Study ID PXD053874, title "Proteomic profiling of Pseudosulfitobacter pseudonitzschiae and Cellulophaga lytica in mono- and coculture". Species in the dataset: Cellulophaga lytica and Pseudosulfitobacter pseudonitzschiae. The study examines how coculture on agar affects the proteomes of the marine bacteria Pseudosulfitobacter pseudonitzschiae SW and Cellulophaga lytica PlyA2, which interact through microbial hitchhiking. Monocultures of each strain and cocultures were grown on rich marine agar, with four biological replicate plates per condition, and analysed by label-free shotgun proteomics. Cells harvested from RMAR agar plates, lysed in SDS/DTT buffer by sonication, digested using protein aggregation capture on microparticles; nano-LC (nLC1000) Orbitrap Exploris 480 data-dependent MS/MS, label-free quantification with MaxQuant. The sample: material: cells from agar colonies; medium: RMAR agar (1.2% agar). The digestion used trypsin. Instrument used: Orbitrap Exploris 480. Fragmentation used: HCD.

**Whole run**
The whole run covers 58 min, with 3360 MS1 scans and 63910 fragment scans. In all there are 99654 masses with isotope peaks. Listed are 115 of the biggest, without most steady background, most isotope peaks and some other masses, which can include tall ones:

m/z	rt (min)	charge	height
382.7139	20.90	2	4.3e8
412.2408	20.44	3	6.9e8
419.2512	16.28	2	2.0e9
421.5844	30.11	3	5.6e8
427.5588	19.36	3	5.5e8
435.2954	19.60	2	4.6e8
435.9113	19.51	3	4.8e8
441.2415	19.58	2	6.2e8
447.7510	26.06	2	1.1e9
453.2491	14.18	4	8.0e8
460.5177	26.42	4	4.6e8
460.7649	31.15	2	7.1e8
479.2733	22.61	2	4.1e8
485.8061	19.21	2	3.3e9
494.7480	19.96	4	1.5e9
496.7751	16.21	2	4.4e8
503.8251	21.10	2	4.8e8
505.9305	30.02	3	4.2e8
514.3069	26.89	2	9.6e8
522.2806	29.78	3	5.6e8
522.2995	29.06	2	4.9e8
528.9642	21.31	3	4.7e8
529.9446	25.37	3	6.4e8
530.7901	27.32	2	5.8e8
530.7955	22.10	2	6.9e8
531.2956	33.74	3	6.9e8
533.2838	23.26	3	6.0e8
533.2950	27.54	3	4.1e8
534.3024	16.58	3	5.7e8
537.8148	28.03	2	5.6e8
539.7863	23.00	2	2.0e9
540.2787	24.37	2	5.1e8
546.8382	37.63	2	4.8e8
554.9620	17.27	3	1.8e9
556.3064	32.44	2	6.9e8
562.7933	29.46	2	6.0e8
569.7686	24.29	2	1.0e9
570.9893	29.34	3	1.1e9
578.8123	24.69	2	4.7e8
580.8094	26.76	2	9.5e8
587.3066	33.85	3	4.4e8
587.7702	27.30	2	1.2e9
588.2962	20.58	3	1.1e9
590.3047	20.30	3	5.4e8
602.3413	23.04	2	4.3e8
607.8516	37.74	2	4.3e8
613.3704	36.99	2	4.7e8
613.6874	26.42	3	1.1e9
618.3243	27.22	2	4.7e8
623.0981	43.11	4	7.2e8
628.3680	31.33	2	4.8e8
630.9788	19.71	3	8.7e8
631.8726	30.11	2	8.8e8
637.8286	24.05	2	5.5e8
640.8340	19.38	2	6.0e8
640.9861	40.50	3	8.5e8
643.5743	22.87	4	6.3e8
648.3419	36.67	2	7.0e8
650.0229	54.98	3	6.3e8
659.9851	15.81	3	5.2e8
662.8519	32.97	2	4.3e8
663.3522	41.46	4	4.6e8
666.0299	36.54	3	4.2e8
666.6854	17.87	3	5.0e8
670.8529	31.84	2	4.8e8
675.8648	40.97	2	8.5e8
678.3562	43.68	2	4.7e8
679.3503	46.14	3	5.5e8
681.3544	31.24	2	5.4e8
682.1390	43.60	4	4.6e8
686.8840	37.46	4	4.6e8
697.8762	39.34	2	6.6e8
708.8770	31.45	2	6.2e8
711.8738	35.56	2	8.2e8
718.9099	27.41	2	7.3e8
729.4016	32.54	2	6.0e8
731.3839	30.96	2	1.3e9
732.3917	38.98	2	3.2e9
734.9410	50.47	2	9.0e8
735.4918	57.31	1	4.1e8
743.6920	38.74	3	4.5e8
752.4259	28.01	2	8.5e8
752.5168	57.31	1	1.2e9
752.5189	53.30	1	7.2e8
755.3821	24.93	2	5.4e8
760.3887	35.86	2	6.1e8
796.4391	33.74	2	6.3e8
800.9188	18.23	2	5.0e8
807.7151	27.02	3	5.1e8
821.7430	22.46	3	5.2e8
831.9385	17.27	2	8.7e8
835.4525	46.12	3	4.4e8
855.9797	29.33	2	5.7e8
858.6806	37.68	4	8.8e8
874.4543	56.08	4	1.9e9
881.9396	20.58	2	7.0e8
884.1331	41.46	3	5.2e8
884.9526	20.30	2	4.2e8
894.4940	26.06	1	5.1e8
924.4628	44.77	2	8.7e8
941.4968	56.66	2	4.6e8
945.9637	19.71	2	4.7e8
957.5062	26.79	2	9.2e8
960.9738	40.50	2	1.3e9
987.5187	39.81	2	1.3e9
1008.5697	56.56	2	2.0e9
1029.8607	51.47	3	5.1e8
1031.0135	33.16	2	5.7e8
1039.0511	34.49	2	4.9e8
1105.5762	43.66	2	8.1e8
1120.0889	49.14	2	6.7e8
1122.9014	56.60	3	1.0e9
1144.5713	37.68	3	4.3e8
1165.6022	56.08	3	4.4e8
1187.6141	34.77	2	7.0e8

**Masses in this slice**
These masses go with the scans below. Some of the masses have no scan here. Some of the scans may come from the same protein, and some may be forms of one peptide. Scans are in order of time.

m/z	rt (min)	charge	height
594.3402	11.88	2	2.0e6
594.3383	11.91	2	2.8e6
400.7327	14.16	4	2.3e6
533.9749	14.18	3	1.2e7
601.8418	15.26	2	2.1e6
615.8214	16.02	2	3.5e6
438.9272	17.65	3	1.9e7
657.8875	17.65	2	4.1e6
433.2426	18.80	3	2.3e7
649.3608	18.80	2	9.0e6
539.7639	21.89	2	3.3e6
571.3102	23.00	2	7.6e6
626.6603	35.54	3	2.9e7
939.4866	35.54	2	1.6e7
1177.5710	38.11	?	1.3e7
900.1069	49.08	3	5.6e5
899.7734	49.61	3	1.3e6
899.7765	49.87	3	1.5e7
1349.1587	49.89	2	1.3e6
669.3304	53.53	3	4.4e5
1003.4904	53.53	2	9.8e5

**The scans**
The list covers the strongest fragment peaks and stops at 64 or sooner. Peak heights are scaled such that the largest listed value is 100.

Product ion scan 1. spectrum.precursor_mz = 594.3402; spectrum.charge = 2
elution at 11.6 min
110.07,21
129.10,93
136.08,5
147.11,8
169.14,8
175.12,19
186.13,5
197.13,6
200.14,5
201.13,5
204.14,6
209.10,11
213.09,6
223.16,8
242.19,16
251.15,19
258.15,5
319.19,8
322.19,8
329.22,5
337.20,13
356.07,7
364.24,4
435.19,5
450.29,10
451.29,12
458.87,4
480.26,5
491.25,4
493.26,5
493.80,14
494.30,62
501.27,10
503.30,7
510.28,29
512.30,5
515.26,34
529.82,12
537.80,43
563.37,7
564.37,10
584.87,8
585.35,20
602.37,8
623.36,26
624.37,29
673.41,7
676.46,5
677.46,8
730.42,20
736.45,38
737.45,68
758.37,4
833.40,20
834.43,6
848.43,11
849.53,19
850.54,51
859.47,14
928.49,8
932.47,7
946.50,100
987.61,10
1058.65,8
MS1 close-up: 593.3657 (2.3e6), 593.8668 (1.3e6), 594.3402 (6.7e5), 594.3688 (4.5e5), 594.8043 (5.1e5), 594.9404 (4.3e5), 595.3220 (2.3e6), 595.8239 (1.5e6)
Peak annotations:
| m/z | ion |
|---|---|
| 946.50 | y10 |
| 537.80 | y11^2 |
| 585.35 | precursor-H2O^2 |
| 730.42 | y8 |
| 175.12 | y1 |
| 242.19 | b2 |
| 859.47 | y9 |
| 337.20 | y7^2 |
| 602.37 | y6 |
| 928.49 | y10-H2O |
| 503.30 | y5 |
| 673.41 | y7 |
| 329.22 | b3 |
| 258.15 | int. VAS |
Best candidate: IKSEGAVASGIR - 0.99
From: Alanine--tRNA ligase (alaS, F0RBR1)
Another precursor seems to contribute: KAHLILPTHR, 2+, precursor 593.37. Ions: b2 200.14, b4 450.29, y4 510.28, b5 563.37, y5 623.36, b6 676.46, y6 736.45

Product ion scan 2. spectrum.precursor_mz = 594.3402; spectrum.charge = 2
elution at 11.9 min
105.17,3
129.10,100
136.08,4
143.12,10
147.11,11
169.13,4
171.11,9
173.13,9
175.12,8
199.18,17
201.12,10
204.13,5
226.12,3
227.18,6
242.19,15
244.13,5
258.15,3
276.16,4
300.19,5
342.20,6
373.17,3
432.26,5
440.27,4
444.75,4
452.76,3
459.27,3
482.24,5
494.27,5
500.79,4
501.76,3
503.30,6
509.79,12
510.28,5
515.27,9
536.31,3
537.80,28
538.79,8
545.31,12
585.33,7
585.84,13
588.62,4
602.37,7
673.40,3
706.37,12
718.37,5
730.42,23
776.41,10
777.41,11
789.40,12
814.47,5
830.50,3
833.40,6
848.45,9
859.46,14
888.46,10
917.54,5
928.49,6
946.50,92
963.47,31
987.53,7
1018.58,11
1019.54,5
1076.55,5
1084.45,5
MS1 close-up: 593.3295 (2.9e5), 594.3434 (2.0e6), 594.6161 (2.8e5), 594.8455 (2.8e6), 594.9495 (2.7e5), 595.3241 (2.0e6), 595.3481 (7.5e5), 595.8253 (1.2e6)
Same precursor as scan 1 and at about the same time. The peaks in common include that scan's y1, y5, y6, y7, y8, y9, y10 and y11^2.
Peak annotations:
| m/z | ion |
|---|---|
| 946.50 | y10 |
| 537.80 | y11^2 |
| 730.42 | y8 |
| 242.19 | b2 |
| 859.46 | y9 |
| 175.12 | y1 |
| 602.37 | y6 |
| 585.33 | precursor-H2O^2 |
| 503.30 | y5 |
| 928.49 | y10-H2O |
| 432.26 | y4 |
| 258.15 | int. VAS |
| 673.40 | y7 |
Best candidate: IKSEGAVASGIR - 0.99
From: Alanine--tRNA ligase (alaS, F0RBR1)
Another precursor seems to contribute: LLDAASEASKGK, 2+, precursor 595.32. Ions: y1 147.11, y2 204.13, b2 227.18, b3 342.20, y7 706.37, y8 777.41, y9 848.45, y10 963.47, y11 1076.55

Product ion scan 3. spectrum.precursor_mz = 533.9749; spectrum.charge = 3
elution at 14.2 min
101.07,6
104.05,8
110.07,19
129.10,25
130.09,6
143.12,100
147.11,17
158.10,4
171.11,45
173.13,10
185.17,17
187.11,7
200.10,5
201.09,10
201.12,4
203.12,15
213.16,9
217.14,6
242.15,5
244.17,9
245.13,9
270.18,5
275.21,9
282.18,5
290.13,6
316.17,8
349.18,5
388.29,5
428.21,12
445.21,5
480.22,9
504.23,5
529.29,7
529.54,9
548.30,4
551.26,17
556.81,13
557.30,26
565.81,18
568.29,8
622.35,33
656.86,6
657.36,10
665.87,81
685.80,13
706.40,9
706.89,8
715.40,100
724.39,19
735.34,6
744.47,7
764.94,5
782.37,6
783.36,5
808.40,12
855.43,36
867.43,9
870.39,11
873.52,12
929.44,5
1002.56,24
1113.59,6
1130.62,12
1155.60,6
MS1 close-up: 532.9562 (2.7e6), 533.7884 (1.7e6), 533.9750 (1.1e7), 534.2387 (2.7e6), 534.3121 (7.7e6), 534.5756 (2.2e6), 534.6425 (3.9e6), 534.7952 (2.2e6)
Peak annotations:
| m/z | ion |
|---|---|
| 715.40 | y12^2 |
| 143.12 | a2 |
| 665.87 | y11^2 |
| 171.11 | b2 |
| 622.35 | y10^2 |
| 557.30 | y9-NH3^2 |
| 129.10 | y1-H2O |
| 1002.56 | y8 |
| 565.81 | y9^2 |
| 147.11 | y1 |
| 556.81 | y9-H2O^2 |
| 873.52 | y7 |
| 1130.62 | y9 |
| 657.36 | y11-NH3^2 |
| 173.13 | int. SL-CO |
| 706.40 | y12-H2O^2 |
| 275.21 | y2 |
| 706.89 | y12-NH3^2 |
| 744.47 | y6 |
| 187.11 | int. VS |
| 1113.59 | y9-NH3 |
| 656.86 | y11-H2O^2 |
| 101.07 | Q immonium |
| 130.09 | y1-NH3 |
| 764.94 | y13^2 |
| 242.15 | int. LQ |
| 388.29 | y3 |
| 270.18 | b3 |
| 201.12 | int. SL |
Best candidate: AVVSLQEENNKLKK - 0.99
From: Alanine--tRNA ligase (alaS, F0RBR1)

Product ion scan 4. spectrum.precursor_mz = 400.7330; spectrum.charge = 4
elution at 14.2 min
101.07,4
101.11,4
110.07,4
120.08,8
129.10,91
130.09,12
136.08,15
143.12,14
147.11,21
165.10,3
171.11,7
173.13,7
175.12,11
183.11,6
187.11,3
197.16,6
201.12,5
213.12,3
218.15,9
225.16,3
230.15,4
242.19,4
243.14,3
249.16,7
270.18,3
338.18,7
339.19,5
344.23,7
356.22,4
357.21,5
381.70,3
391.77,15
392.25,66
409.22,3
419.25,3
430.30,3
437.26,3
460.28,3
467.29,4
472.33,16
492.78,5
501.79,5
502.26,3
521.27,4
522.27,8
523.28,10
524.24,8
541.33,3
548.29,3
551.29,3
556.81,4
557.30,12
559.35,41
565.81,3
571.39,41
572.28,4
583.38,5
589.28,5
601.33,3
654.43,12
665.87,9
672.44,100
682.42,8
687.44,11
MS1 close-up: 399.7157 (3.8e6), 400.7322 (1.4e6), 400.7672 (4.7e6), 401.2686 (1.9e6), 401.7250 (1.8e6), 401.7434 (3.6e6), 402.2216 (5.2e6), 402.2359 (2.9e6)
The same neutral mass as scan 3, at another charge and at about the same time. The peaks in common include that scan's b2, b3, y1, y9^2 and y11^2.
Peak annotations:
| m/z | ion |
|---|---|
| 129.10 | y1-H2O |
| 147.11 | y1 |
| 143.12 | a2 |
| 557.30 | y9-NH3^2 |
| 130.09 | y1-NH3 |
| 665.87 | y11^2 |
| 171.11 | b2 |
| 501.79 | y8^2 |
| 492.78 | y8-H2O^2 |
| 357.21 | b4 |
| 101.11 | K immonium |
| 556.81 | y9-H2O^2 |
| 101.07 | Q immonium |
| 242.19 | a3 |
| 270.18 | b3 |
| 437.26 | y7^2 |
| 565.81 | y9^2 |
Best candidate: AVVSLQEENNKLKK - 0.90
From: Alanine--tRNA ligase (alaS, F0RBR1)

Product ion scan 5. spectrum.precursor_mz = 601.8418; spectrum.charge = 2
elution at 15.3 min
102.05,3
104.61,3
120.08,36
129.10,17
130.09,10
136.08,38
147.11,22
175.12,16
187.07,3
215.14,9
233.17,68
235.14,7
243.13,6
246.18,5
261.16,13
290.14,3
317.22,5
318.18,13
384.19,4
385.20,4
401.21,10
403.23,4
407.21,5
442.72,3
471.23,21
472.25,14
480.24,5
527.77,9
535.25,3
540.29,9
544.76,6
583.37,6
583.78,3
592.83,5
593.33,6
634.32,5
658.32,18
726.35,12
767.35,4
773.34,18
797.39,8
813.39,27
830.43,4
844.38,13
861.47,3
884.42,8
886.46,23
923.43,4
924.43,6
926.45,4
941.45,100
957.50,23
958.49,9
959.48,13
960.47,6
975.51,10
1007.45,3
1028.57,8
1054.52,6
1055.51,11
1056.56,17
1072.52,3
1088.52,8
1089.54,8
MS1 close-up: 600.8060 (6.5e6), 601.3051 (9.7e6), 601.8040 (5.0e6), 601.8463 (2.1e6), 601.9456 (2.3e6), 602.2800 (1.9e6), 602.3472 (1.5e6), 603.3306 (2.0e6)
Peak annotations:
| m/z | ion |
|---|---|
| 886.46 | b8 |
| 957.50 | b9 |
| 147.11 | y1 |
| 1056.56 | b10 |
| 129.10 | y1-H2O |
| 130.09 | y1-NH3 |
| 1028.57 | y10-H2O |
| 593.33 | precursor-NH3^2 |
| 246.18 | y2 |
| 317.22 | y3 |
| 102.05 | E immonium |
Best candidate: RIEAITSDAVK - 0.55
From: Alanine--tRNA ligase (alaS, F0RBR1), if the peptide is right
Another precursor seems to contribute: FIGASGEHIDR, 2+, precursor 601.30. Ions: y1 175.12, b2 261.16, y2 290.14, b3 318.18, y3 403.23, y4 540.29, y6 726.35, y7 813.39, y8 884.42, y9 941.45, y10 1054.52

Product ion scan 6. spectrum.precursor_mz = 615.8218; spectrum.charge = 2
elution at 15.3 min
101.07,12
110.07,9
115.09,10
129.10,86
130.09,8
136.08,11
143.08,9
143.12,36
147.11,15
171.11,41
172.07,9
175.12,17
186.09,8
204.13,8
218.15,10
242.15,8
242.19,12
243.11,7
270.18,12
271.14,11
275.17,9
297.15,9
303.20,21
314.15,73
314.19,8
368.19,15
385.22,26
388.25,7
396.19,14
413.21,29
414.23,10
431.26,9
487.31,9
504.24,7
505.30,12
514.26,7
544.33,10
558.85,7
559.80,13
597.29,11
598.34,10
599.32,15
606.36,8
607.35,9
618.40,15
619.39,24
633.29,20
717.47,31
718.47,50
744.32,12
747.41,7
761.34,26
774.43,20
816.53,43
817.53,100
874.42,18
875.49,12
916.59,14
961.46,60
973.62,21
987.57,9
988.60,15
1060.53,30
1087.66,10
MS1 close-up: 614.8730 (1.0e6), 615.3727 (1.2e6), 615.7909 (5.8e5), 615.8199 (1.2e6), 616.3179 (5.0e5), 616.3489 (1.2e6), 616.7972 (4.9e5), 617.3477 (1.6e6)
Compared with scan 3, this peptide measures about 369.27 Da lighter. The peaks in common include scan 3's b2, b3 and y1. Moved by the same mass: that scan's y7 to 504.24 (y4 here), y8 to 633.29 (y5 here), y9 to 761.34 (y6 here).
Peak annotations:
| m/z | ion |
|---|---|
| 129.10 | y1-H2O |
| 961.46 | y8 |
| 171.11 | b2 |
| 143.12 | a2 |
| 1060.53 | y9 |
| 761.34 | y6 |
| 633.29 | y5 |
| 874.42 | y7 |
| 147.11 | y1 |
| 242.19 | a3 |
| 270.18 | b3 |
| 101.07 | Q immonium |
| 744.32 | y6-NH3 |
| 130.09 | y1-NH3 |
| 504.24 | y4 |
Best candidate: AVVSLQEENNK - 0.99
From: Alanine--tRNA ligase (alaS, F0RBR1)

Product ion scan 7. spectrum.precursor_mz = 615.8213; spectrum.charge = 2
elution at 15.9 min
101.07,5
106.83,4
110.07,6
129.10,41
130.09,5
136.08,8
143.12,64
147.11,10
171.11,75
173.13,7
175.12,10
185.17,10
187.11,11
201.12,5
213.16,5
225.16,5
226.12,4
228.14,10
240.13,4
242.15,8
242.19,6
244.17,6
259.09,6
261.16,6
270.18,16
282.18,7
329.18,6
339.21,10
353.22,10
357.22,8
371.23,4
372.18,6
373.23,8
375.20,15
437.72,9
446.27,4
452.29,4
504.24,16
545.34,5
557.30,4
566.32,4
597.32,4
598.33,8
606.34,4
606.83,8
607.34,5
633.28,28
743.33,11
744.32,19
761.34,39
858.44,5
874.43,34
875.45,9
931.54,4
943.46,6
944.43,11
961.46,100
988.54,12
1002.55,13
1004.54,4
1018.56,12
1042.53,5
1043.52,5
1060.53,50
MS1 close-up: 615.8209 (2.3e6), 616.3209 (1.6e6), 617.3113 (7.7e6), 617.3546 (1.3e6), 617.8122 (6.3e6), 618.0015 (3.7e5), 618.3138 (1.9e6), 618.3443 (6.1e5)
The same precursor as scan 6. Recurring here: that scan's b3, y1, y4, y5, y6, y7, y8 and y9.
Peak annotations:
| m/z | ion |
|---|---|
| 961.46 | y8 |
| 171.11 | b2 |
| 143.12 | a2 |
| 1060.53 | y9 |
| 129.10 | y1-H2O |
| 761.34 | y6 |
| 874.43 | y7 |
| 633.28 | y5 |
| 744.32 | y6-NH3 |
| 270.18 | b3 |
| 504.24 | y4 |
| 375.20 | y3 |
| 944.43 | y8-NH3 |
| 187.11 | int. VS |
| 743.33 | y6-H2O |
| 147.11 | y1 |
| 339.21 | b4-H2O |
| 437.72 | y7^2 |
| 242.15 | int. LQ |
| 357.22 | b4 |
| 173.13 | int. SL-CO |
| 242.19 | a3 |
| 943.46 | y8-H2O |
| 261.16 | y2 |
| 329.18 | int. SLQ |
| 259.09 | int. EE |
| 130.09 | y1-NH3 |
| 201.12 | int. SL |
| 101.07 | Q immonium |
| 1042.53 | y9-H2O |
| 452.29 | b5-H2O |
Best candidate: AVVSLQEENNK - 0.99
From: Alanine--tRNA ligase (alaS, F0RBR1)

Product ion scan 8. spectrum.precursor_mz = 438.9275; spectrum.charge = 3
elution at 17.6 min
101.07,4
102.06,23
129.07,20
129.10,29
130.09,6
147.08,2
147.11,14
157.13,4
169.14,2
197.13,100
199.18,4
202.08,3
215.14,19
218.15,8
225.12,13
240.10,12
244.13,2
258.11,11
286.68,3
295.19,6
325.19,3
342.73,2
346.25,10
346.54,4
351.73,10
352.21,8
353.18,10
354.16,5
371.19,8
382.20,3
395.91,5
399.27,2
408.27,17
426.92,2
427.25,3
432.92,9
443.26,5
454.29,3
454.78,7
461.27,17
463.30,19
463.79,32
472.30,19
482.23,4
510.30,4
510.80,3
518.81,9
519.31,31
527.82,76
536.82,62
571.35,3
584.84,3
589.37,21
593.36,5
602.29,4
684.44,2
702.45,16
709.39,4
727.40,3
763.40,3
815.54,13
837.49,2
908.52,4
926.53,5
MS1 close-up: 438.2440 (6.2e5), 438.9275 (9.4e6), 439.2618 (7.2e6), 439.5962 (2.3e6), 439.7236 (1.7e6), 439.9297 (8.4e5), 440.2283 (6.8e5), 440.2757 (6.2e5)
Peak annotations:
| m/z | ion |
|---|---|
| 527.82 | y9-H2O^2 |
| 536.82 | y9^2 |
| 463.79 | y8-NH3^2 |
| 129.10 | y1-H2O |
| 102.06 | a1 |
| 589.37 | y5 |
| 215.14 | a2 |
| 463.30 | y8-H2O^2 |
| 472.30 | y8^2 |
| 408.27 | y7^2 |
| 461.27 | y4 |
| 702.45 | y6 |
| 147.11 | y1 |
| 815.54 | y7 |
| 225.12 | b2-H2O |
| 240.10 | int. EQ-H2O |
| 258.11 | int. EQ |
| 351.73 | y6^2 |
| 353.18 | int. IEQ-H2O |
| 346.25 | y3 |
| 432.92 | precursor-H2O^3 |
| 371.19 | int. IEQ |
| 218.15 | y2 |
| 295.19 | y5^2 |
| 130.09 | y1-NH3 |
| 354.16 | b3-H2O |
| 395.91 | y10^3 |
| 443.26 | y4-H2O |
| 593.36 | y10^2 |
| 482.23 | b4-H2O |
| 101.07 | Q immonium |
| 286.68 | y5-NH3^2 |
| 571.35 | y5-H2O |
| 584.84 | b10^2 |
| 399.27 | y7-H2O^2 |
| 342.73 | y6-H2O^2 |
| 244.13 | int. KD |
| 684.44 | y6-H2O |
Best candidate: EIEQLLKDKAK - 0.99
From: Alanine--tRNA ligase (alaS, F0RBR1)

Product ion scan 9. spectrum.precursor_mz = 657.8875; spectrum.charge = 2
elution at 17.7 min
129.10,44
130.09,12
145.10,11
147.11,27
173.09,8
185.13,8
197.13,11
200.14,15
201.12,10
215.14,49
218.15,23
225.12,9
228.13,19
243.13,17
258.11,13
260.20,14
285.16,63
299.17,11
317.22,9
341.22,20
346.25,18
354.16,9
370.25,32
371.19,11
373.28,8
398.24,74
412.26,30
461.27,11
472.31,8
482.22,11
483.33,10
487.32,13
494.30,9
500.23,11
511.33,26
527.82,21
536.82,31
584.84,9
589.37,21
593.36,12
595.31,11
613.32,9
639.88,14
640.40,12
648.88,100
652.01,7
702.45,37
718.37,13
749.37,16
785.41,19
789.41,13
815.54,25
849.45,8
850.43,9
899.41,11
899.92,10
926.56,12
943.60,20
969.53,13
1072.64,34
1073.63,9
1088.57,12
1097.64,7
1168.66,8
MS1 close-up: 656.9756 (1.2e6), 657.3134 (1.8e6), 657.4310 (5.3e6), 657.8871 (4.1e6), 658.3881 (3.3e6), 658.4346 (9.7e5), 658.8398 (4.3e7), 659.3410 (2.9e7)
The same neutral mass as scan 8, at another charge and at about the same time. The peaks in common include that scan's y2, y3, y4, y5, y6, y7, y9^2 and y10^2.
Peak annotations:
| m/z | ion |
|---|---|
| 648.88 | precursor-H2O^2 |
| 215.14 | a2 |
| 129.10 | y1-H2O |
| 702.45 | y6 |
| 1072.64 | y9 |
| 536.82 | y9^2 |
| 147.11 | y1 |
| 815.54 | y7 |
| 218.15 | y2 |
| 527.82 | y9-H2O^2 |
| 589.37 | y5 |
| 943.60 | y8 |
| 346.25 | y3 |
| 243.13 | b2 |
| 200.14 | y2-H2O |
| 258.11 | int. EQ |
| 969.53 | b8 |
| 593.36 | y10^2 |
| 130.09 | y1-NH3 |
| 926.56 | y8-NH3 |
| 461.27 | y4 |
| 371.19 | int. IEQ |
| 595.31 | b5-H2O |
| 482.22 | b4-H2O |
| 483.33 | int. QLLK |
| 201.12 | y2-NH3 |
| 613.32 | b5 |
| 584.84 | b10^2 |
| 354.16 | b3-H2O |
| 225.12 | b2-H2O |
| 1168.66 | b10 |
Best candidate: EIEQLLKDKAK - 0.99
From: Alanine--tRNA ligase (alaS, F0RBR1)

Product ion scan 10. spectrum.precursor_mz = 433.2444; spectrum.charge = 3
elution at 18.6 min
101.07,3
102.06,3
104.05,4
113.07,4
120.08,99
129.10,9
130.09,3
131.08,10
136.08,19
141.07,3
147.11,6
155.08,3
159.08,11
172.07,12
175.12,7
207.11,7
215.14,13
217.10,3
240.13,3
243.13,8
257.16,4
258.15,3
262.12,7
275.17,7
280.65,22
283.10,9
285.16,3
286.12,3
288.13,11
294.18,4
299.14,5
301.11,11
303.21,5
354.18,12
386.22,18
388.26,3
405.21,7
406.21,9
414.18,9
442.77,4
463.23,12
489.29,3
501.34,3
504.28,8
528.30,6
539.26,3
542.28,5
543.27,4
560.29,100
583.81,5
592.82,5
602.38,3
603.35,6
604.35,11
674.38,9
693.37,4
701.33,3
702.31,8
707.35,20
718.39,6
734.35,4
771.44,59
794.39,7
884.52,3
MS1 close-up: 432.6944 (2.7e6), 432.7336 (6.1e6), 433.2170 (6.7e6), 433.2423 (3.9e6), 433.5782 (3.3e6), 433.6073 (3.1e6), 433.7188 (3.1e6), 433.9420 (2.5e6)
Peak annotations:
| m/z | ion |
|---|---|
| 771.44 | y6 |
| 386.22 | y6^2 |
| 215.14 | a2 |
| 301.11 | int. EGN |
| 674.38 | y5 |
| 283.10 | int. EGN-H2O |
| 243.13 | b2 |
| 175.12 | y1 |
| 528.30 | y9^2 |
| 592.82 | y10^2 |
| 303.21 | y2 |
| 583.81 | y10-H2O^2 |
| 442.77 | y7^2 |
| 285.16 | int. GNL |
| 884.52 | y7 |
| 102.06 | E immonium |
Best candidate: IEGNLPLEEKR - 0.99
From: Alanine--tRNA ligase (alaS, F0RBR1)
Another precursor seems to contribute: ASFPGMQK, 2+, precursor 433.22. Ions: y1 147.11, b2 159.08, y2 275.17, y3 406.21, y4 463.23, y5 560.29, y6 707.35, y7 794.39

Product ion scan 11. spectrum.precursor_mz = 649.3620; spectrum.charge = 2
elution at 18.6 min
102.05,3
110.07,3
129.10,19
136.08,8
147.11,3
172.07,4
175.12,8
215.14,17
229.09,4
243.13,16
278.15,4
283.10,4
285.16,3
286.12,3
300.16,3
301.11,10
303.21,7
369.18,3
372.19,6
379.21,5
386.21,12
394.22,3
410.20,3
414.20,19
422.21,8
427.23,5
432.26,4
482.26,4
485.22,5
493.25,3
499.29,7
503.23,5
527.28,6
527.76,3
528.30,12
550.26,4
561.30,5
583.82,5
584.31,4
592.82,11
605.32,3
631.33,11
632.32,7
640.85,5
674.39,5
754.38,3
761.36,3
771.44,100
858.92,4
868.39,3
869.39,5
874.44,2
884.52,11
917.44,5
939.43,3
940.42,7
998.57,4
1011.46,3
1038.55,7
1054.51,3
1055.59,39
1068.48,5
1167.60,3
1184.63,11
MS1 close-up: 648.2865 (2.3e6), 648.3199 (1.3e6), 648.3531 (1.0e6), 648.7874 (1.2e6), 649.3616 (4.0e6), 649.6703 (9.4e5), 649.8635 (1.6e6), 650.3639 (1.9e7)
Same neutral mass as scan 10, in a different charge state and at about the same time. Shared peaks include scan 10's b2, y1, y2, y5, y6, y7, y9^2 and y10^2.
Peak annotations:
| m/z | ion |
|---|---|
| 771.44 | y6 |
| 1055.59 | y9 |
| 414.20 | b4 |
| 215.14 | a2 |
| 243.13 | b2 |
| 528.30 | y9^2 |
| 592.82 | y10^2 |
| 1184.63 | y10 |
| 884.52 | y7 |
| 301.11 | int. EGN |
| 175.12 | y1 |
| 499.29 | a5 |
| 303.21 | y2 |
| 1038.55 | y9-NH3 |
| 527.28 | b5 |
| 640.85 | precursor-NH3^2 |
| 583.82 | y10-H2O^2 |
| 674.39 | y5 |
| 561.30 | y4 |
| 283.10 | int. EGN-H2O |
| 998.57 | y8 |
| 584.31 | y10-NH3^2 |
| 172.07 | int. GN |
| 432.26 | y3 |
| 1167.60 | y10-NH3 |
| 300.16 | b3 |
| 285.16 | int. GNL |
| 102.05 | E immonium |
Best candidate: IEGNLPLEEKR - 0.99
From: Alanine--tRNA ligase (alaS, F0RBR1)

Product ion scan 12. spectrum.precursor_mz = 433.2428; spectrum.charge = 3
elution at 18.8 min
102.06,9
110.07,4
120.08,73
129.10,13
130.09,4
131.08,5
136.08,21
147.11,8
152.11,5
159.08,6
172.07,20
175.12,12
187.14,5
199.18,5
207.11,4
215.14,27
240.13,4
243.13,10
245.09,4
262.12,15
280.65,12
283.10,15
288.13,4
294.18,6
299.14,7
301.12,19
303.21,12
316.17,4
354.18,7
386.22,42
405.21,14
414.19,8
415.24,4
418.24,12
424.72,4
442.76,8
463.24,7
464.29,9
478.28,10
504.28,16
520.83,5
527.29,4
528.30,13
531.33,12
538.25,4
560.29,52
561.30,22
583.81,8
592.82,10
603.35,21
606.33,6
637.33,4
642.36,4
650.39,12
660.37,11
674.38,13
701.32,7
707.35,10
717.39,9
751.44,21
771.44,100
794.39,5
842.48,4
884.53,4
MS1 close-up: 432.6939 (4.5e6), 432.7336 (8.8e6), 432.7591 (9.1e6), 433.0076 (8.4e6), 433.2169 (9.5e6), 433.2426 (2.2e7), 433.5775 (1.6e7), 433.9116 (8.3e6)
The same neutral mass as scan 11, in a different charge state and at about the same time. The peaks in common include that scan's y1, y2, y4, y5, y6, y7, y9^2 and y10^2.
Peak annotations:
| m/z | ion |
|---|---|
| 771.44 | y6 |
| 386.22 | y6^2 |
| 215.14 | a2 |
| 561.30 | y4 |
| 301.12 | int. EGN |
| 283.10 | int. EGN-H2O |
| 674.38 | y5 |
| 528.30 | y9^2 |
| 303.21 | y2 |
| 175.12 | y1 |
| 592.82 | y10^2 |
| 243.13 | b2 |
| 102.06 | E immonium |
| 583.81 | y10-H2O^2 |
| 442.76 | y7^2 |
| 414.19 | b4 |
| 606.33 | b6-H2O |
| 152.11 | y2^2 |
| 415.24 | y3-NH3 |
| 527.29 | b5 |
| 884.53 | y7 |
Best candidate: IEGNLPLEEKR - 0.99
From: Alanine--tRNA ligase (alaS, F0RBR1)
Another precursor seems to contribute: ASFPGMQK, 2+, precursor 433.22. Ions: y1 147.11, b2 159.08, y4 463.24, y5 560.29, y6 707.35, y7 794.39

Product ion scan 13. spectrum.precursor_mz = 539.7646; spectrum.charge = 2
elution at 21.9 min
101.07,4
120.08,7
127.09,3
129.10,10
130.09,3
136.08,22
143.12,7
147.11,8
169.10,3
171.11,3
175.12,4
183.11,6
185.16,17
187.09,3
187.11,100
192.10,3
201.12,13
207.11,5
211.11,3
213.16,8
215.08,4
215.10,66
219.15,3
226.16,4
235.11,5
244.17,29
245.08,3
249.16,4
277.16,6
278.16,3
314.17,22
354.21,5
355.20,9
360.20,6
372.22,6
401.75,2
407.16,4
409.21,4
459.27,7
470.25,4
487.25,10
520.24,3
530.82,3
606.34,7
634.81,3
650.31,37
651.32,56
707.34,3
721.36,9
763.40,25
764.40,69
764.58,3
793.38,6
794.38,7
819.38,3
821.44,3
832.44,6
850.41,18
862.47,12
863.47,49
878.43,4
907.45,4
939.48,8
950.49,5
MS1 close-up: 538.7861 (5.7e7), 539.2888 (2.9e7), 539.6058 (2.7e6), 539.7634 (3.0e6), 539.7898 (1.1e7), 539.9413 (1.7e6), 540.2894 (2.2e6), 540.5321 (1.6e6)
Peak annotations:
| m/z | ion |
|---|---|
| 850.41 | y7 |
| 201.12 | a2 |
| 721.36 | y6 |
| 606.34 | y5 |
| 120.08 | F immonium |
| 459.27 | y4 |
| 360.20 | y3 |
| 175.12 | y1 |
| 211.11 | b2-H2O |
Best candidate: EVEDFVNAR - 0.90
From: Alanine--tRNA ligase (alaS, F0RBR1)
Another precursor seems to contribute: DVVLYDQPK, 2+, precursor 538.79. Ions: y1 147.11, b2 215.10, y2 244.17, b3 314.17, y3 372.22, y4 487.25, y5 650.31, y6 763.40, y7 862.47

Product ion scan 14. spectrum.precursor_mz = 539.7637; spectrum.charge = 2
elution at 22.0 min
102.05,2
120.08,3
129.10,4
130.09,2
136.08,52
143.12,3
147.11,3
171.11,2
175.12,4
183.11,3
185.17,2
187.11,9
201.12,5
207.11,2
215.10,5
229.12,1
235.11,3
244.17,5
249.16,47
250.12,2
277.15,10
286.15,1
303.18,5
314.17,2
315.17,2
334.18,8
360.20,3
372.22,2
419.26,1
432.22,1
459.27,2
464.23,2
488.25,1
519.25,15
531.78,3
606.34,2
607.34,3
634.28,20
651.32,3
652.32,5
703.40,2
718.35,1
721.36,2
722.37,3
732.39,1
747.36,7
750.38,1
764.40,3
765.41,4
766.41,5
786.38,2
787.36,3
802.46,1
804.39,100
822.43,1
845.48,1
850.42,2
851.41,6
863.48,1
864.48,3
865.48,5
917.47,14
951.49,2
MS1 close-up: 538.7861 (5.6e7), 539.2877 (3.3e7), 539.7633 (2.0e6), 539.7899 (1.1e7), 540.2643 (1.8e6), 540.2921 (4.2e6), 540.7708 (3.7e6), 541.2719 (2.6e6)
The same precursor as scan 13 and at about the same time. Shared peaks include that scan's y1, y3, y4, y5, y6 and y7.
Peak annotations:
| m/z | ion |
|---|---|
| 201.12 | a2 |
| 175.12 | y1 |
| 360.20 | y3 |
| 120.08 | F immonium |
| 459.27 | y4 |
| 102.05 | a1 |
| 606.34 | y5 |
| 850.42 | y7 |
| 721.36 | y6 |
| 229.12 | b2 |
Best candidate: EVEDFVNAR - 0.90
From: Alanine--tRNA ligase (alaS, F0RBR1)

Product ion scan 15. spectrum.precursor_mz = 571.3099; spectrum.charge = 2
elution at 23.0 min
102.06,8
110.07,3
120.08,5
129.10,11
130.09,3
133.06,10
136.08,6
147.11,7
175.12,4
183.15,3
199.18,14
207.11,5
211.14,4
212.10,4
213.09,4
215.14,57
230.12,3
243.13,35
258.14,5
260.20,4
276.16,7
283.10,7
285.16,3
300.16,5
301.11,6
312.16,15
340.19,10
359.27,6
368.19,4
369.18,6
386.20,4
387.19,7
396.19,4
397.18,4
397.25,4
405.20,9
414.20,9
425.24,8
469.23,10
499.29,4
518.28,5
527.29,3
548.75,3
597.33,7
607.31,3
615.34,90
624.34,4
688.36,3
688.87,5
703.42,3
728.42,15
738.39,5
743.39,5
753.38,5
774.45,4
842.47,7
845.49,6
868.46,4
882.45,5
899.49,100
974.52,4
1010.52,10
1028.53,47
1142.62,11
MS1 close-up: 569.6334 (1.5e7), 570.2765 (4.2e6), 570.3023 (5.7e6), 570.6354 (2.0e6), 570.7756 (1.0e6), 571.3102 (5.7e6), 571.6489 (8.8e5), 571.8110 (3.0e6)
Compared with scan 12, this peptide measures about 156.10 Da lighter. Shared peaks include that scan's b2, b4 and b5. Moved by the same mass: that scan's y2 to 147.11 (y1 here), y4 to 405.20 (y3 here), y5 to 518.28 (y4 here), y6 to 615.34 (y5 here), y7 to 728.42 (y6 here).
Peak annotations:
| m/z | ion |
|---|---|
| 899.49 | y8 |
| 615.34 | y5 |
| 215.14 | a2 |
| 1028.53 | y9 |
| 243.13 | b2 |
| 728.42 | y6 |
| 129.10 | y1-H2O |
| 340.19 | int. PLE |
| 469.23 | int. PLEE |
| 1010.52 | y9-H2O |
| 414.20 | b4 |
| 405.20 | y3 |
| 102.06 | E immonium |
| 387.19 | y3-H2O |
| 276.16 | y2 |
| 147.11 | y1 |
| 283.10 | int. EGN-H2O |
| 842.47 | y7 |
| 597.33 | y5-H2O |
| 301.11 | int. EGN |
| 882.45 | y8-NH3 |
| 258.14 | y2-H2O |
| 518.28 | y4 |
| 300.16 | b3 |
| 386.20 | a4 |
| 499.29 | a5 |
| 211.14 | int. LP |
| 397.18 | b4-NH3 |
| 396.19 | b4-H2O |
| 183.15 | int. LP-CO |
| 527.29 | b5 |
| 130.09 | y1-NH3 |
| 285.16 | int. GNL |
| 607.31 | b6-NH3 |
Best candidate: IEGNLPLEEK - 0.99
From: Alanine--tRNA ligase (alaS, F0RBR1)

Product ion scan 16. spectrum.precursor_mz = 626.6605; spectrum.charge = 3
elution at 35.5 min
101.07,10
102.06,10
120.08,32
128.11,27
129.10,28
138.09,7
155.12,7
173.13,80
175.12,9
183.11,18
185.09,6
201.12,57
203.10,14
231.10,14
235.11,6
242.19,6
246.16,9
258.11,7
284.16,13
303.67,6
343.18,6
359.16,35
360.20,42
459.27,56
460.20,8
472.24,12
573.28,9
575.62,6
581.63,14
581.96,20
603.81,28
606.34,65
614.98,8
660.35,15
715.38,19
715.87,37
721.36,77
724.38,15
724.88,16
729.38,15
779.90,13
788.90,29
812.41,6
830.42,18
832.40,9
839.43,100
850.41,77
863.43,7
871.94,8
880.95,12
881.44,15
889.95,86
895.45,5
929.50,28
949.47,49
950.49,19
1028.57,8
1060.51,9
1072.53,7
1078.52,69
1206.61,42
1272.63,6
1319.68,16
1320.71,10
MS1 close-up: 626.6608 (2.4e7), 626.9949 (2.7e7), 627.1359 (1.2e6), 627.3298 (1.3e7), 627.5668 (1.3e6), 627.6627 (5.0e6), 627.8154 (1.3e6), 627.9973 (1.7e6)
Compared with scan 13, the neutral mass is about 799.45 Da heavier. Shared peaks include scan 13's y1, y3, y4, y5, y6 and y7.
Peak annotations:
| m/z | ion |
|---|---|
| 839.43 | y14^2 |
| 889.95 | y15^2 |
| 173.13 | a2 |
| 721.36 | y6 |
| 850.41 | y7 |
| 1078.52 | y9 |
| 606.34 | y5 |
| 201.12 | b2 |
| 459.27 | y4 |
| 949.47 | y8 |
| 360.20 | y3 |
| 1206.61 | y10 |
| 715.87 | y12-NH3^2 |
| 359.16 | int. TEQ |
| 120.08 | F immonium |
| 788.90 | y13^2 |
| 603.81 | y10^2 |
| 929.50 | b8 |
| 715.38 | y12-H2O^2 |
| 830.42 | y14-H2O^2 |
| 183.11 | b2-H2O |
| 724.88 | y12^2+i |
| 660.35 | y11^2 |
| 724.38 | y12^2 |
| 881.44 | y15-NH3^2 |
| 203.10 | int. TT |
| 231.10 | int. TE |
| 779.90 | y13-H2O^2 |
| 284.16 | b3-H2O |
| 472.24 | int. TEQL |
| 101.07 | Q immonium |
| 102.06 | E immonium |
| 1060.51 | y9-H2O |
| 246.16 | y2 |
| 175.12 | y1 |
| 832.40 | y7-H2O |
| 460.20 | int. TTEQ |
| 258.11 | int. EQ |
| 185.09 | int. TT-H2O |
| 1272.63 | b11 |
| 303.67 | y5^2 |
| 343.18 | y3-NH3 |
| 242.19 | int. LK |
Best candidate: VTTEQLKEVEDFVNAR - 0.99
From: Alanine--tRNA ligase (alaS, F0RBR1)

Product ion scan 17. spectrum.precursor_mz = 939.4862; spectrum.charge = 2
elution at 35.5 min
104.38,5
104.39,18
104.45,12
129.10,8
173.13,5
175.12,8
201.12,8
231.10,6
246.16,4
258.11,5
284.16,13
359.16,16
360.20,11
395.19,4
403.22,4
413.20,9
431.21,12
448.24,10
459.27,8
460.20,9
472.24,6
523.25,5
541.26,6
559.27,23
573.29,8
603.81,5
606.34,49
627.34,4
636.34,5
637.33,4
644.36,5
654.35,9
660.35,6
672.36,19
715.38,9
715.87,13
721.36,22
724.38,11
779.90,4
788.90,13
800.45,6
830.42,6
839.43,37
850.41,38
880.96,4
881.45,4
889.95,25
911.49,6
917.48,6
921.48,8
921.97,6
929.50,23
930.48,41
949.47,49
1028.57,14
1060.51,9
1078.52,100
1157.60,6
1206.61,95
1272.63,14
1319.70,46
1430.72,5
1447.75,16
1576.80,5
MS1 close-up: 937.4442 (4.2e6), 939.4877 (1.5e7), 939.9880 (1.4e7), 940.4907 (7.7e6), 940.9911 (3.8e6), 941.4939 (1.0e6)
The same neutral mass as scan 16, in a different charge state and at about the same time. The peaks in common include that scan's y9, y10, y10^2, y11^2, y12^2, y13^2, y14^2 and y15^2.
Peak annotations:
| m/z | ion |
|---|---|
| 1078.52 | y9 |
| 1206.61 | y10 |
| 606.34 | y5 |
| 949.47 | y8 |
| 1319.70 | y11 |
| 930.48 | precursor-H2O^2 |
| 850.41 | y7 |
| 839.43 | y14^2 |
| 889.95 | y15^2 |
| 559.27 | b5 |
| 929.50 | b8 |
| 721.36 | y6 |
| 672.36 | b6 |
| 1447.75 | y12 |
| 359.16 | int. TEQ |
| 1028.57 | b9 |
| 1272.63 | b11 |
| 715.87 | y12-NH3^2 |
| 788.90 | y13^2 |
| 284.16 | b3-H2O |
| 431.21 | b4 |
| 360.20 | y3 |
| 724.38 | y12^2 |
| 715.38 | y12-H2O^2 |
| 413.20 | b4-H2O |
| 460.20 | int. TTEQ |
| 654.35 | b6-H2O |
| 1060.51 | y9-H2O |
| 175.12 | y1 |
| 201.12 | b2 |
| 459.27 | y4 |
| 541.26 | b5-H2O |
| 911.49 | b8-H2O |
| 231.10 | int. TE |
| 1157.60 | b10 |
| 830.42 | y14-H2O^2 |
| 660.35 | y11^2 |
| 800.45 | b7 |
| 472.24 | int. TEQL |
| 603.81 | y10^2 |
| 258.11 | int. EQ |
| 1576.80 | y13 |
| 173.13 | a2 |
| 1430.72 | y12-NH3 |
| 644.36 | a6 |
| 246.16 | y2 |
| 779.90 | y13-H2O^2 |
| 881.45 | y15-NH3^2 |
| 403.22 | a4 |
Best candidate: VTTEQLKEVEDFVNAR - 0.99
From: Alanine--tRNA ligase (alaS, F0RBR1)

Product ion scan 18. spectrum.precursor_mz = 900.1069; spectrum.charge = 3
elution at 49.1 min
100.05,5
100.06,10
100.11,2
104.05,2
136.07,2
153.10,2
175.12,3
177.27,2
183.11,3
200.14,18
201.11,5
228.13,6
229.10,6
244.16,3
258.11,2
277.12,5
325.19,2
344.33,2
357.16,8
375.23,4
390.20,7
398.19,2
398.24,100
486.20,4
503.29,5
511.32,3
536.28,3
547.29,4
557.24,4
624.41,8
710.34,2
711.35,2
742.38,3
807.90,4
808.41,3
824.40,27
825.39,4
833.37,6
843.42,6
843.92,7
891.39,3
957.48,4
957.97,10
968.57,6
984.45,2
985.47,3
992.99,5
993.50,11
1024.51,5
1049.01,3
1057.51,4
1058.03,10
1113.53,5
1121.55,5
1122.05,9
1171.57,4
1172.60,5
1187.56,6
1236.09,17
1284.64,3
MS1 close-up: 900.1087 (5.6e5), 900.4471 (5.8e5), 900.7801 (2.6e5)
Peak annotations:
| m/z | ion |
|---|---|
| 200.14 | a2 |
| 993.50 | y19^2+i |
| 1122.05 | y21^2+i |
| 357.16 | int. PMQ |
| 843.92 | y16^2+i |
| 843.42 | y16^2 |
| 228.13 | b2 |
| 992.99 | y19^2 |
| 1024.51 | y9 |
| 1121.55 | y21^2 |
| 486.20 | int. PMQE |
| 807.90 | y15^2 |
| 1171.57 | y10 |
| 557.24 | int. PMQEA |
| 375.23 | y3 |
| 547.29 | y5 |
| 957.48 | y18^2 |
| 1057.51 | y20^2 |
| 1049.01 | y20-NH3^2 |
| 985.47 | b19-H2O^2 |
| 1284.64 | y11 |
| 175.12 | y1 |
| 136.07 | Y immonium |
| 711.35 | y6+i |
| 325.19 | b3 |
| 710.34 | y6 |
| 104.05 | M immonium |
Best candidate: NIPMQEALDAGAMALFGEKYGDTVR picked at isotope +1 - 0.65; NIPMQ(+0.98)EALDAGAMALFGEKYGDTVR - 0.25
The extra dalton could be deamidation or an isotope peak.
From: Alanine--tRNA ligase (alaS, F0RBR1)

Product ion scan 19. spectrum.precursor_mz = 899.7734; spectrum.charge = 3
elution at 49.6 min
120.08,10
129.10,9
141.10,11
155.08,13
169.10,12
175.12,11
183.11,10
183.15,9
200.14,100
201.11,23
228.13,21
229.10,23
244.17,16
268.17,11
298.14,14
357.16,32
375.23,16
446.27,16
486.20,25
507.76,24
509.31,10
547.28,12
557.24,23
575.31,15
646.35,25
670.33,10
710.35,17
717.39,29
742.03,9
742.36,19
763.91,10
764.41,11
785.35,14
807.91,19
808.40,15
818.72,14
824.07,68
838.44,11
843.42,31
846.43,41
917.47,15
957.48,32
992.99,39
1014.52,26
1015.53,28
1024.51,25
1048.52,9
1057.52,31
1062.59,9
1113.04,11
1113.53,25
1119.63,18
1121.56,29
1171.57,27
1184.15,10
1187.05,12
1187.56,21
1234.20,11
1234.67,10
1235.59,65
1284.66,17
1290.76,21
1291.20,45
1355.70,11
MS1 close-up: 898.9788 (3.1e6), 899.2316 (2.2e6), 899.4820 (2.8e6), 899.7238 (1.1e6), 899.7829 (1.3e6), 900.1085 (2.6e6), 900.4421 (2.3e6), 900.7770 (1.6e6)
Peak annotations:
| m/z | ion |
|---|---|
| 200.14 | a2 |
| 1235.59 | y23^2 |
| 992.99 | y19^2 |
| 357.16 | int. PMQ |
| 957.48 | y18^2 |
| 843.42 | y16^2 |
| 1057.52 | y20^2 |
| 1121.56 | y21^2 |
| 1171.57 | y10 |
| 486.20 | int. PMQE |
| 1024.51 | y9 |
| 1113.53 | y21-NH3^2+i |
| 229.10 | int. PM |
| 557.24 | int. PMQEA |
| 201.11 | int. PM-CO |
| 228.13 | b2 |
| 1187.56 | y22^2+i |
| 807.91 | y15^2 |
| 710.35 | y6 |
| 1284.66 | y11 |
| 375.23 | y3 |
| 547.28 | y5 |
| 1187.05 | y22^2 |
| 1355.70 | y12 |
| 175.12 | y1 |
| 838.44 | y7 |
| 1113.04 | y21-NH3^2 |
| 120.08 | F immonium |
| 670.33 | int. PMQEAL |
| 1048.52 | y20-H2O^2 |
Best candidate: NIPMQEALDAGAMALFGEKYGDTVR - 0.99
From: Alanine--tRNA ligase (alaS, F0RBR1)
Another precursor seems to contribute: GPIVAAILEKDNAVEDFRALIGATNPAEAAEGTIR, 4+, precursor 898.98. Ions: b2 155.08, b3 268.17, y4 446.27, b6 509.31, y5 575.31, y6 646.35, y7 717.39, y8 846.43, y9 917.47, y10 1014.52

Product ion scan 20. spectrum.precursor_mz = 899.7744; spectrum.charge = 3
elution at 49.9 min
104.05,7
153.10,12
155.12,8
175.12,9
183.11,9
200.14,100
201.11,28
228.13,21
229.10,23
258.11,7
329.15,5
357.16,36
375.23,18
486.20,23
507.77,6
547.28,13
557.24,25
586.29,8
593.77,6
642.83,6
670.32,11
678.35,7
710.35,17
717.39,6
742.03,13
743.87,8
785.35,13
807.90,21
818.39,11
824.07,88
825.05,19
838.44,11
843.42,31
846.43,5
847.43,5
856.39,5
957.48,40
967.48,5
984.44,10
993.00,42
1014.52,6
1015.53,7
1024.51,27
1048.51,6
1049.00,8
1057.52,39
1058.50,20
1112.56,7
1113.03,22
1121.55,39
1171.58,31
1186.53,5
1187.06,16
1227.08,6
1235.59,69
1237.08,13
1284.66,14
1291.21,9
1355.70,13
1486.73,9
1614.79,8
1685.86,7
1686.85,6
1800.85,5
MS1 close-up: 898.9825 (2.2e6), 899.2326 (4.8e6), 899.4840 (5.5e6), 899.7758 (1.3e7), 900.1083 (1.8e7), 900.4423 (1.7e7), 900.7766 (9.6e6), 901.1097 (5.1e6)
The same precursor as scan 19 and at about the same time. Shared peaks include scan 19's y15^2, y16^2, y18^2, y19^2, y20^2, y21^2, y22^2 and y23^2.
Peak annotations:
| m/z | ion |
|---|---|
| 200.14 | a2 |
| 824.07 | y23^3 |
| 1235.59 | y23^2 |
| 993.00 | y19^2 |
| 957.48 | y18^2 |
| 1057.52 | y20^2 |
| 1121.55 | y21^2 |
| 357.16 | int. PMQ |
| 843.42 | y16^2 |
| 1171.58 | y10 |
| 201.11 | int. PM-CO |
| 1024.51 | y9 |
| 557.24 | int. PMQEA |
| 229.10 | int. PM |
| 486.20 | int. PMQE |
| 1113.03 | y21-NH3^2 |
| 228.13 | b2 |
| 807.90 | y15^2 |
| 375.23 | y3 |
| 710.35 | y6 |
| 1187.06 | y22^2 |
| 1284.66 | y11 |
| 547.28 | y5 |
| 1355.70 | y12 |
| 838.44 | y7 |
| 670.32 | int. PMQEAL |
| 1486.73 | y13 |
| 175.12 | y1 |
| 1614.79 | y15 |
| 1049.00 | y20-NH3^2 |
| 586.29 | y10^2 |
| 743.87 | y13^2 |
| 258.11 | int. QE |
| 678.35 | y12^2 |
| 104.05 | M immonium |
| 1227.08 | y23-NH3^2 |
| 642.83 | y11^2 |
| 1048.51 | y20-H2O^2 |
| 1800.85 | y17 |
| 967.48 | y8 |
Best candidate: NIPMQEALDAGAMALFGEKYGDTVR - 0.99
From: Alanine--tRNA ligase (alaS, F0RBR1)

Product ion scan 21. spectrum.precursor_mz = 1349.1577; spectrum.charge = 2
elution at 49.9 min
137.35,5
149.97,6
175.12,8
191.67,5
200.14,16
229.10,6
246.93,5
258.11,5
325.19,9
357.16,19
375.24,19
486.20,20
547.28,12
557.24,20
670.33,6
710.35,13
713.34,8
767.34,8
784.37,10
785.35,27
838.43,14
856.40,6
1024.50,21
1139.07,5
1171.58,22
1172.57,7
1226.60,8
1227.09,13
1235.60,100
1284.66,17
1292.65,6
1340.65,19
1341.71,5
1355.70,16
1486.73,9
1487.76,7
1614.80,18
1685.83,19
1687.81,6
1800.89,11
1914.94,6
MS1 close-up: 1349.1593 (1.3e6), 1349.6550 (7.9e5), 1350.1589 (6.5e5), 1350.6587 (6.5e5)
Same neutral mass as scan 20, at another charge and at about the same time. The peaks in common include that scan's y7, y9, y10, y11, y12, y13, y15 and y23^2.
Peak annotations:
| m/z | ion |
|---|---|
| 1235.60 | y23^2 |
| 1171.58 | y10 |
| 1024.50 | y9 |
| 557.24 | int. PMQEA |
| 486.20 | int. PMQE |
| 375.24 | y3 |
| 357.16 | int. PMQ |
| 1685.83 | y16 |
| 1340.65 | precursor-NH3^2 |
| 1614.80 | y15 |
| 1284.66 | y11 |
| 1355.70 | y12 |
| 200.14 | a2 |
| 838.43 | y7 |
| 1227.09 | y23-NH3^2 |
| 710.35 | y6 |
| 547.28 | y5 |
| 784.37 | b7 |
| 325.19 | b3 |
| 1486.73 | y13 |
| 1226.60 | y23-H2O^2 |
| 175.12 | y1 |
| 767.34 | b7-NH3 |
| 229.10 | int. PM |
Best candidate: NIPMQEALDAGAMALFGEKYGDTVR - 0.99
From: Alanine--tRNA ligase (alaS, F0RBR1)

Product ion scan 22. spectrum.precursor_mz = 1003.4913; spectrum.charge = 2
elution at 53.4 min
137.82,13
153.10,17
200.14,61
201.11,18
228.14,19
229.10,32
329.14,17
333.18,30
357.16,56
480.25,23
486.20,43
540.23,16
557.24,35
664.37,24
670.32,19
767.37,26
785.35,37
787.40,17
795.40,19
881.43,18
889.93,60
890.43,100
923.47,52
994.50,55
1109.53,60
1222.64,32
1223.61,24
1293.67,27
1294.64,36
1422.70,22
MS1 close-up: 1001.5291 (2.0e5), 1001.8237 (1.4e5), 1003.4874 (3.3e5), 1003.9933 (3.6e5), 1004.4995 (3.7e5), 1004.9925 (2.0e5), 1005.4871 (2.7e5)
Against scan 19, this peptide measures about 691.33 Da lighter. Recurring here: scan 19's b2. Shifted by that mass, divided by the ion's charge: that scan's y9 to 333.18 (y3 here), y10 to 480.25 (y4 here), y12 to 664.37 (y6 here), y23^2 to 889.93 (y17^2 here).
Peak annotations:
| m/z | ion |
|---|---|
| 890.43 | y17^2+i |
| 200.14 | a2 |
| 889.93 | y17^2 |
| 1109.53 | y11 |
| 357.16 | int. PMQ |
| 994.50 | y10 |
| 923.47 | y9 |
| 486.20 | int. PMQE |
| 557.24 | int. PMQEA |
| 229.10 | int. PM |
| 333.18 | y3 |
| 1293.67 | y13 |
| 767.37 | y15-NH3^2 |
| 664.37 | y6 |
| 480.25 | y4 |
| 1422.70 | y14 |
| 228.14 | b2 |
| 670.32 | int. PMQEAL |
| 795.40 | y7 |
| 201.11 | int. PM-CO |
| 329.14 | int. QEA |
Best candidate: NIPMQEALDAGAMALFGEK - 0.99
From: Alanine--tRNA ligase (alaS, F0RBR1)

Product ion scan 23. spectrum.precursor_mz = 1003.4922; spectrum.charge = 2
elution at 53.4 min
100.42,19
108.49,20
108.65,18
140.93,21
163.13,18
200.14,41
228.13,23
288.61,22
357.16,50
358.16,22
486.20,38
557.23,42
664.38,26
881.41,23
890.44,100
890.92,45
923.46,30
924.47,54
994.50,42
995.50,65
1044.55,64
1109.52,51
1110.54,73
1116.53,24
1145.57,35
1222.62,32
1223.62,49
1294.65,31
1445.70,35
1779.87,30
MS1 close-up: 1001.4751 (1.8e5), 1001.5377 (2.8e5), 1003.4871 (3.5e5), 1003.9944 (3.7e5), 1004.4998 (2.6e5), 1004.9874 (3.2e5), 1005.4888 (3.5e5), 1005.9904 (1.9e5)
The same precursor as scan 22 and at about the same time. Shared peaks include that scan's b2, y6, y9, y10 and y11.
Peak annotations:
| m/z | ion |
|---|---|
| 1109.52 | y11 |
| 357.16 | int. PMQ |
| 994.50 | y10 |
| 557.23 | int. PMQEA |
| 200.14 | a2 |
| 486.20 | int. PMQE |
| 1222.62 | y12 |
| 923.46 | y9 |
| 664.38 | y6 |
| 881.41 | y17-NH3^2 |
| 228.13 | b2 |
Best candidate: NIPMQEALDAGAMALFGEK - 0.90
From: Alanine--tRNA ligase (alaS, F0RBR1)

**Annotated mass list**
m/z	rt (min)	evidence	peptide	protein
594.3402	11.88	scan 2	IKSEGAVASGIR	alaS
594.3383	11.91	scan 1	IKSEGAVASGIR	alaS
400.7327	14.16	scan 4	AVVSLQEENNKLKK	alaS
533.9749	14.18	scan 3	AVVSLQEENNKLKK	alaS
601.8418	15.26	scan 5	RIEAITSDAVK (uncertain)	alaS, if the peptide is right
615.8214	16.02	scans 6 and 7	AVVSLQEENNK	alaS
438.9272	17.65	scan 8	EIEQLLKDKAK	alaS
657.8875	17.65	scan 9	EIEQLLKDKAK	alaS
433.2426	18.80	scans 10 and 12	IEGNLPLEEKR	alaS
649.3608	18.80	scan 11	IEGNLPLEEKR	alaS
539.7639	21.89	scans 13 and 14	EVEDFVNAR	alaS
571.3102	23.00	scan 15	IEGNLPLEEK	alaS
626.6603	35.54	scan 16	VTTEQLKEVEDFVNAR	alaS
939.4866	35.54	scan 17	VTTEQLKEVEDFVNAR	alaS
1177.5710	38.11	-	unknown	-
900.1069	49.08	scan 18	NIPMQEALDAGAMALFGEKYGDTVR picked at isotope +1 (uncertain)	alaS
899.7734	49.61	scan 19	NIPMQEALDAGAMALFGEKYGDTVR	alaS
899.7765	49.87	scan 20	NIPMQEALDAGAMALFGEKYGDTVR	alaS
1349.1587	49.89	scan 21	NIPMQEALDAGAMALFGEKYGDTVR	alaS
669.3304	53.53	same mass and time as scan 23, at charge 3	NIPMQEALDAGAMALFGEK	alaS
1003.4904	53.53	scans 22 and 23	NIPMQEALDAGAMALFGEK	alaS

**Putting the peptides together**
- Scans 1, 2, 3, 4, 6, 7, 8, 9, 10, 11, 12, 13, 14, 15, 16, 17, 18, 19, 20, 21, 22 and 23: 10 peptides of Alanine--tRNA ligase (alaS, F0RBR1). These scans cover residues 603-654, 681-692 and 729-753 of its 871 residues. Scan 5 may belong here too.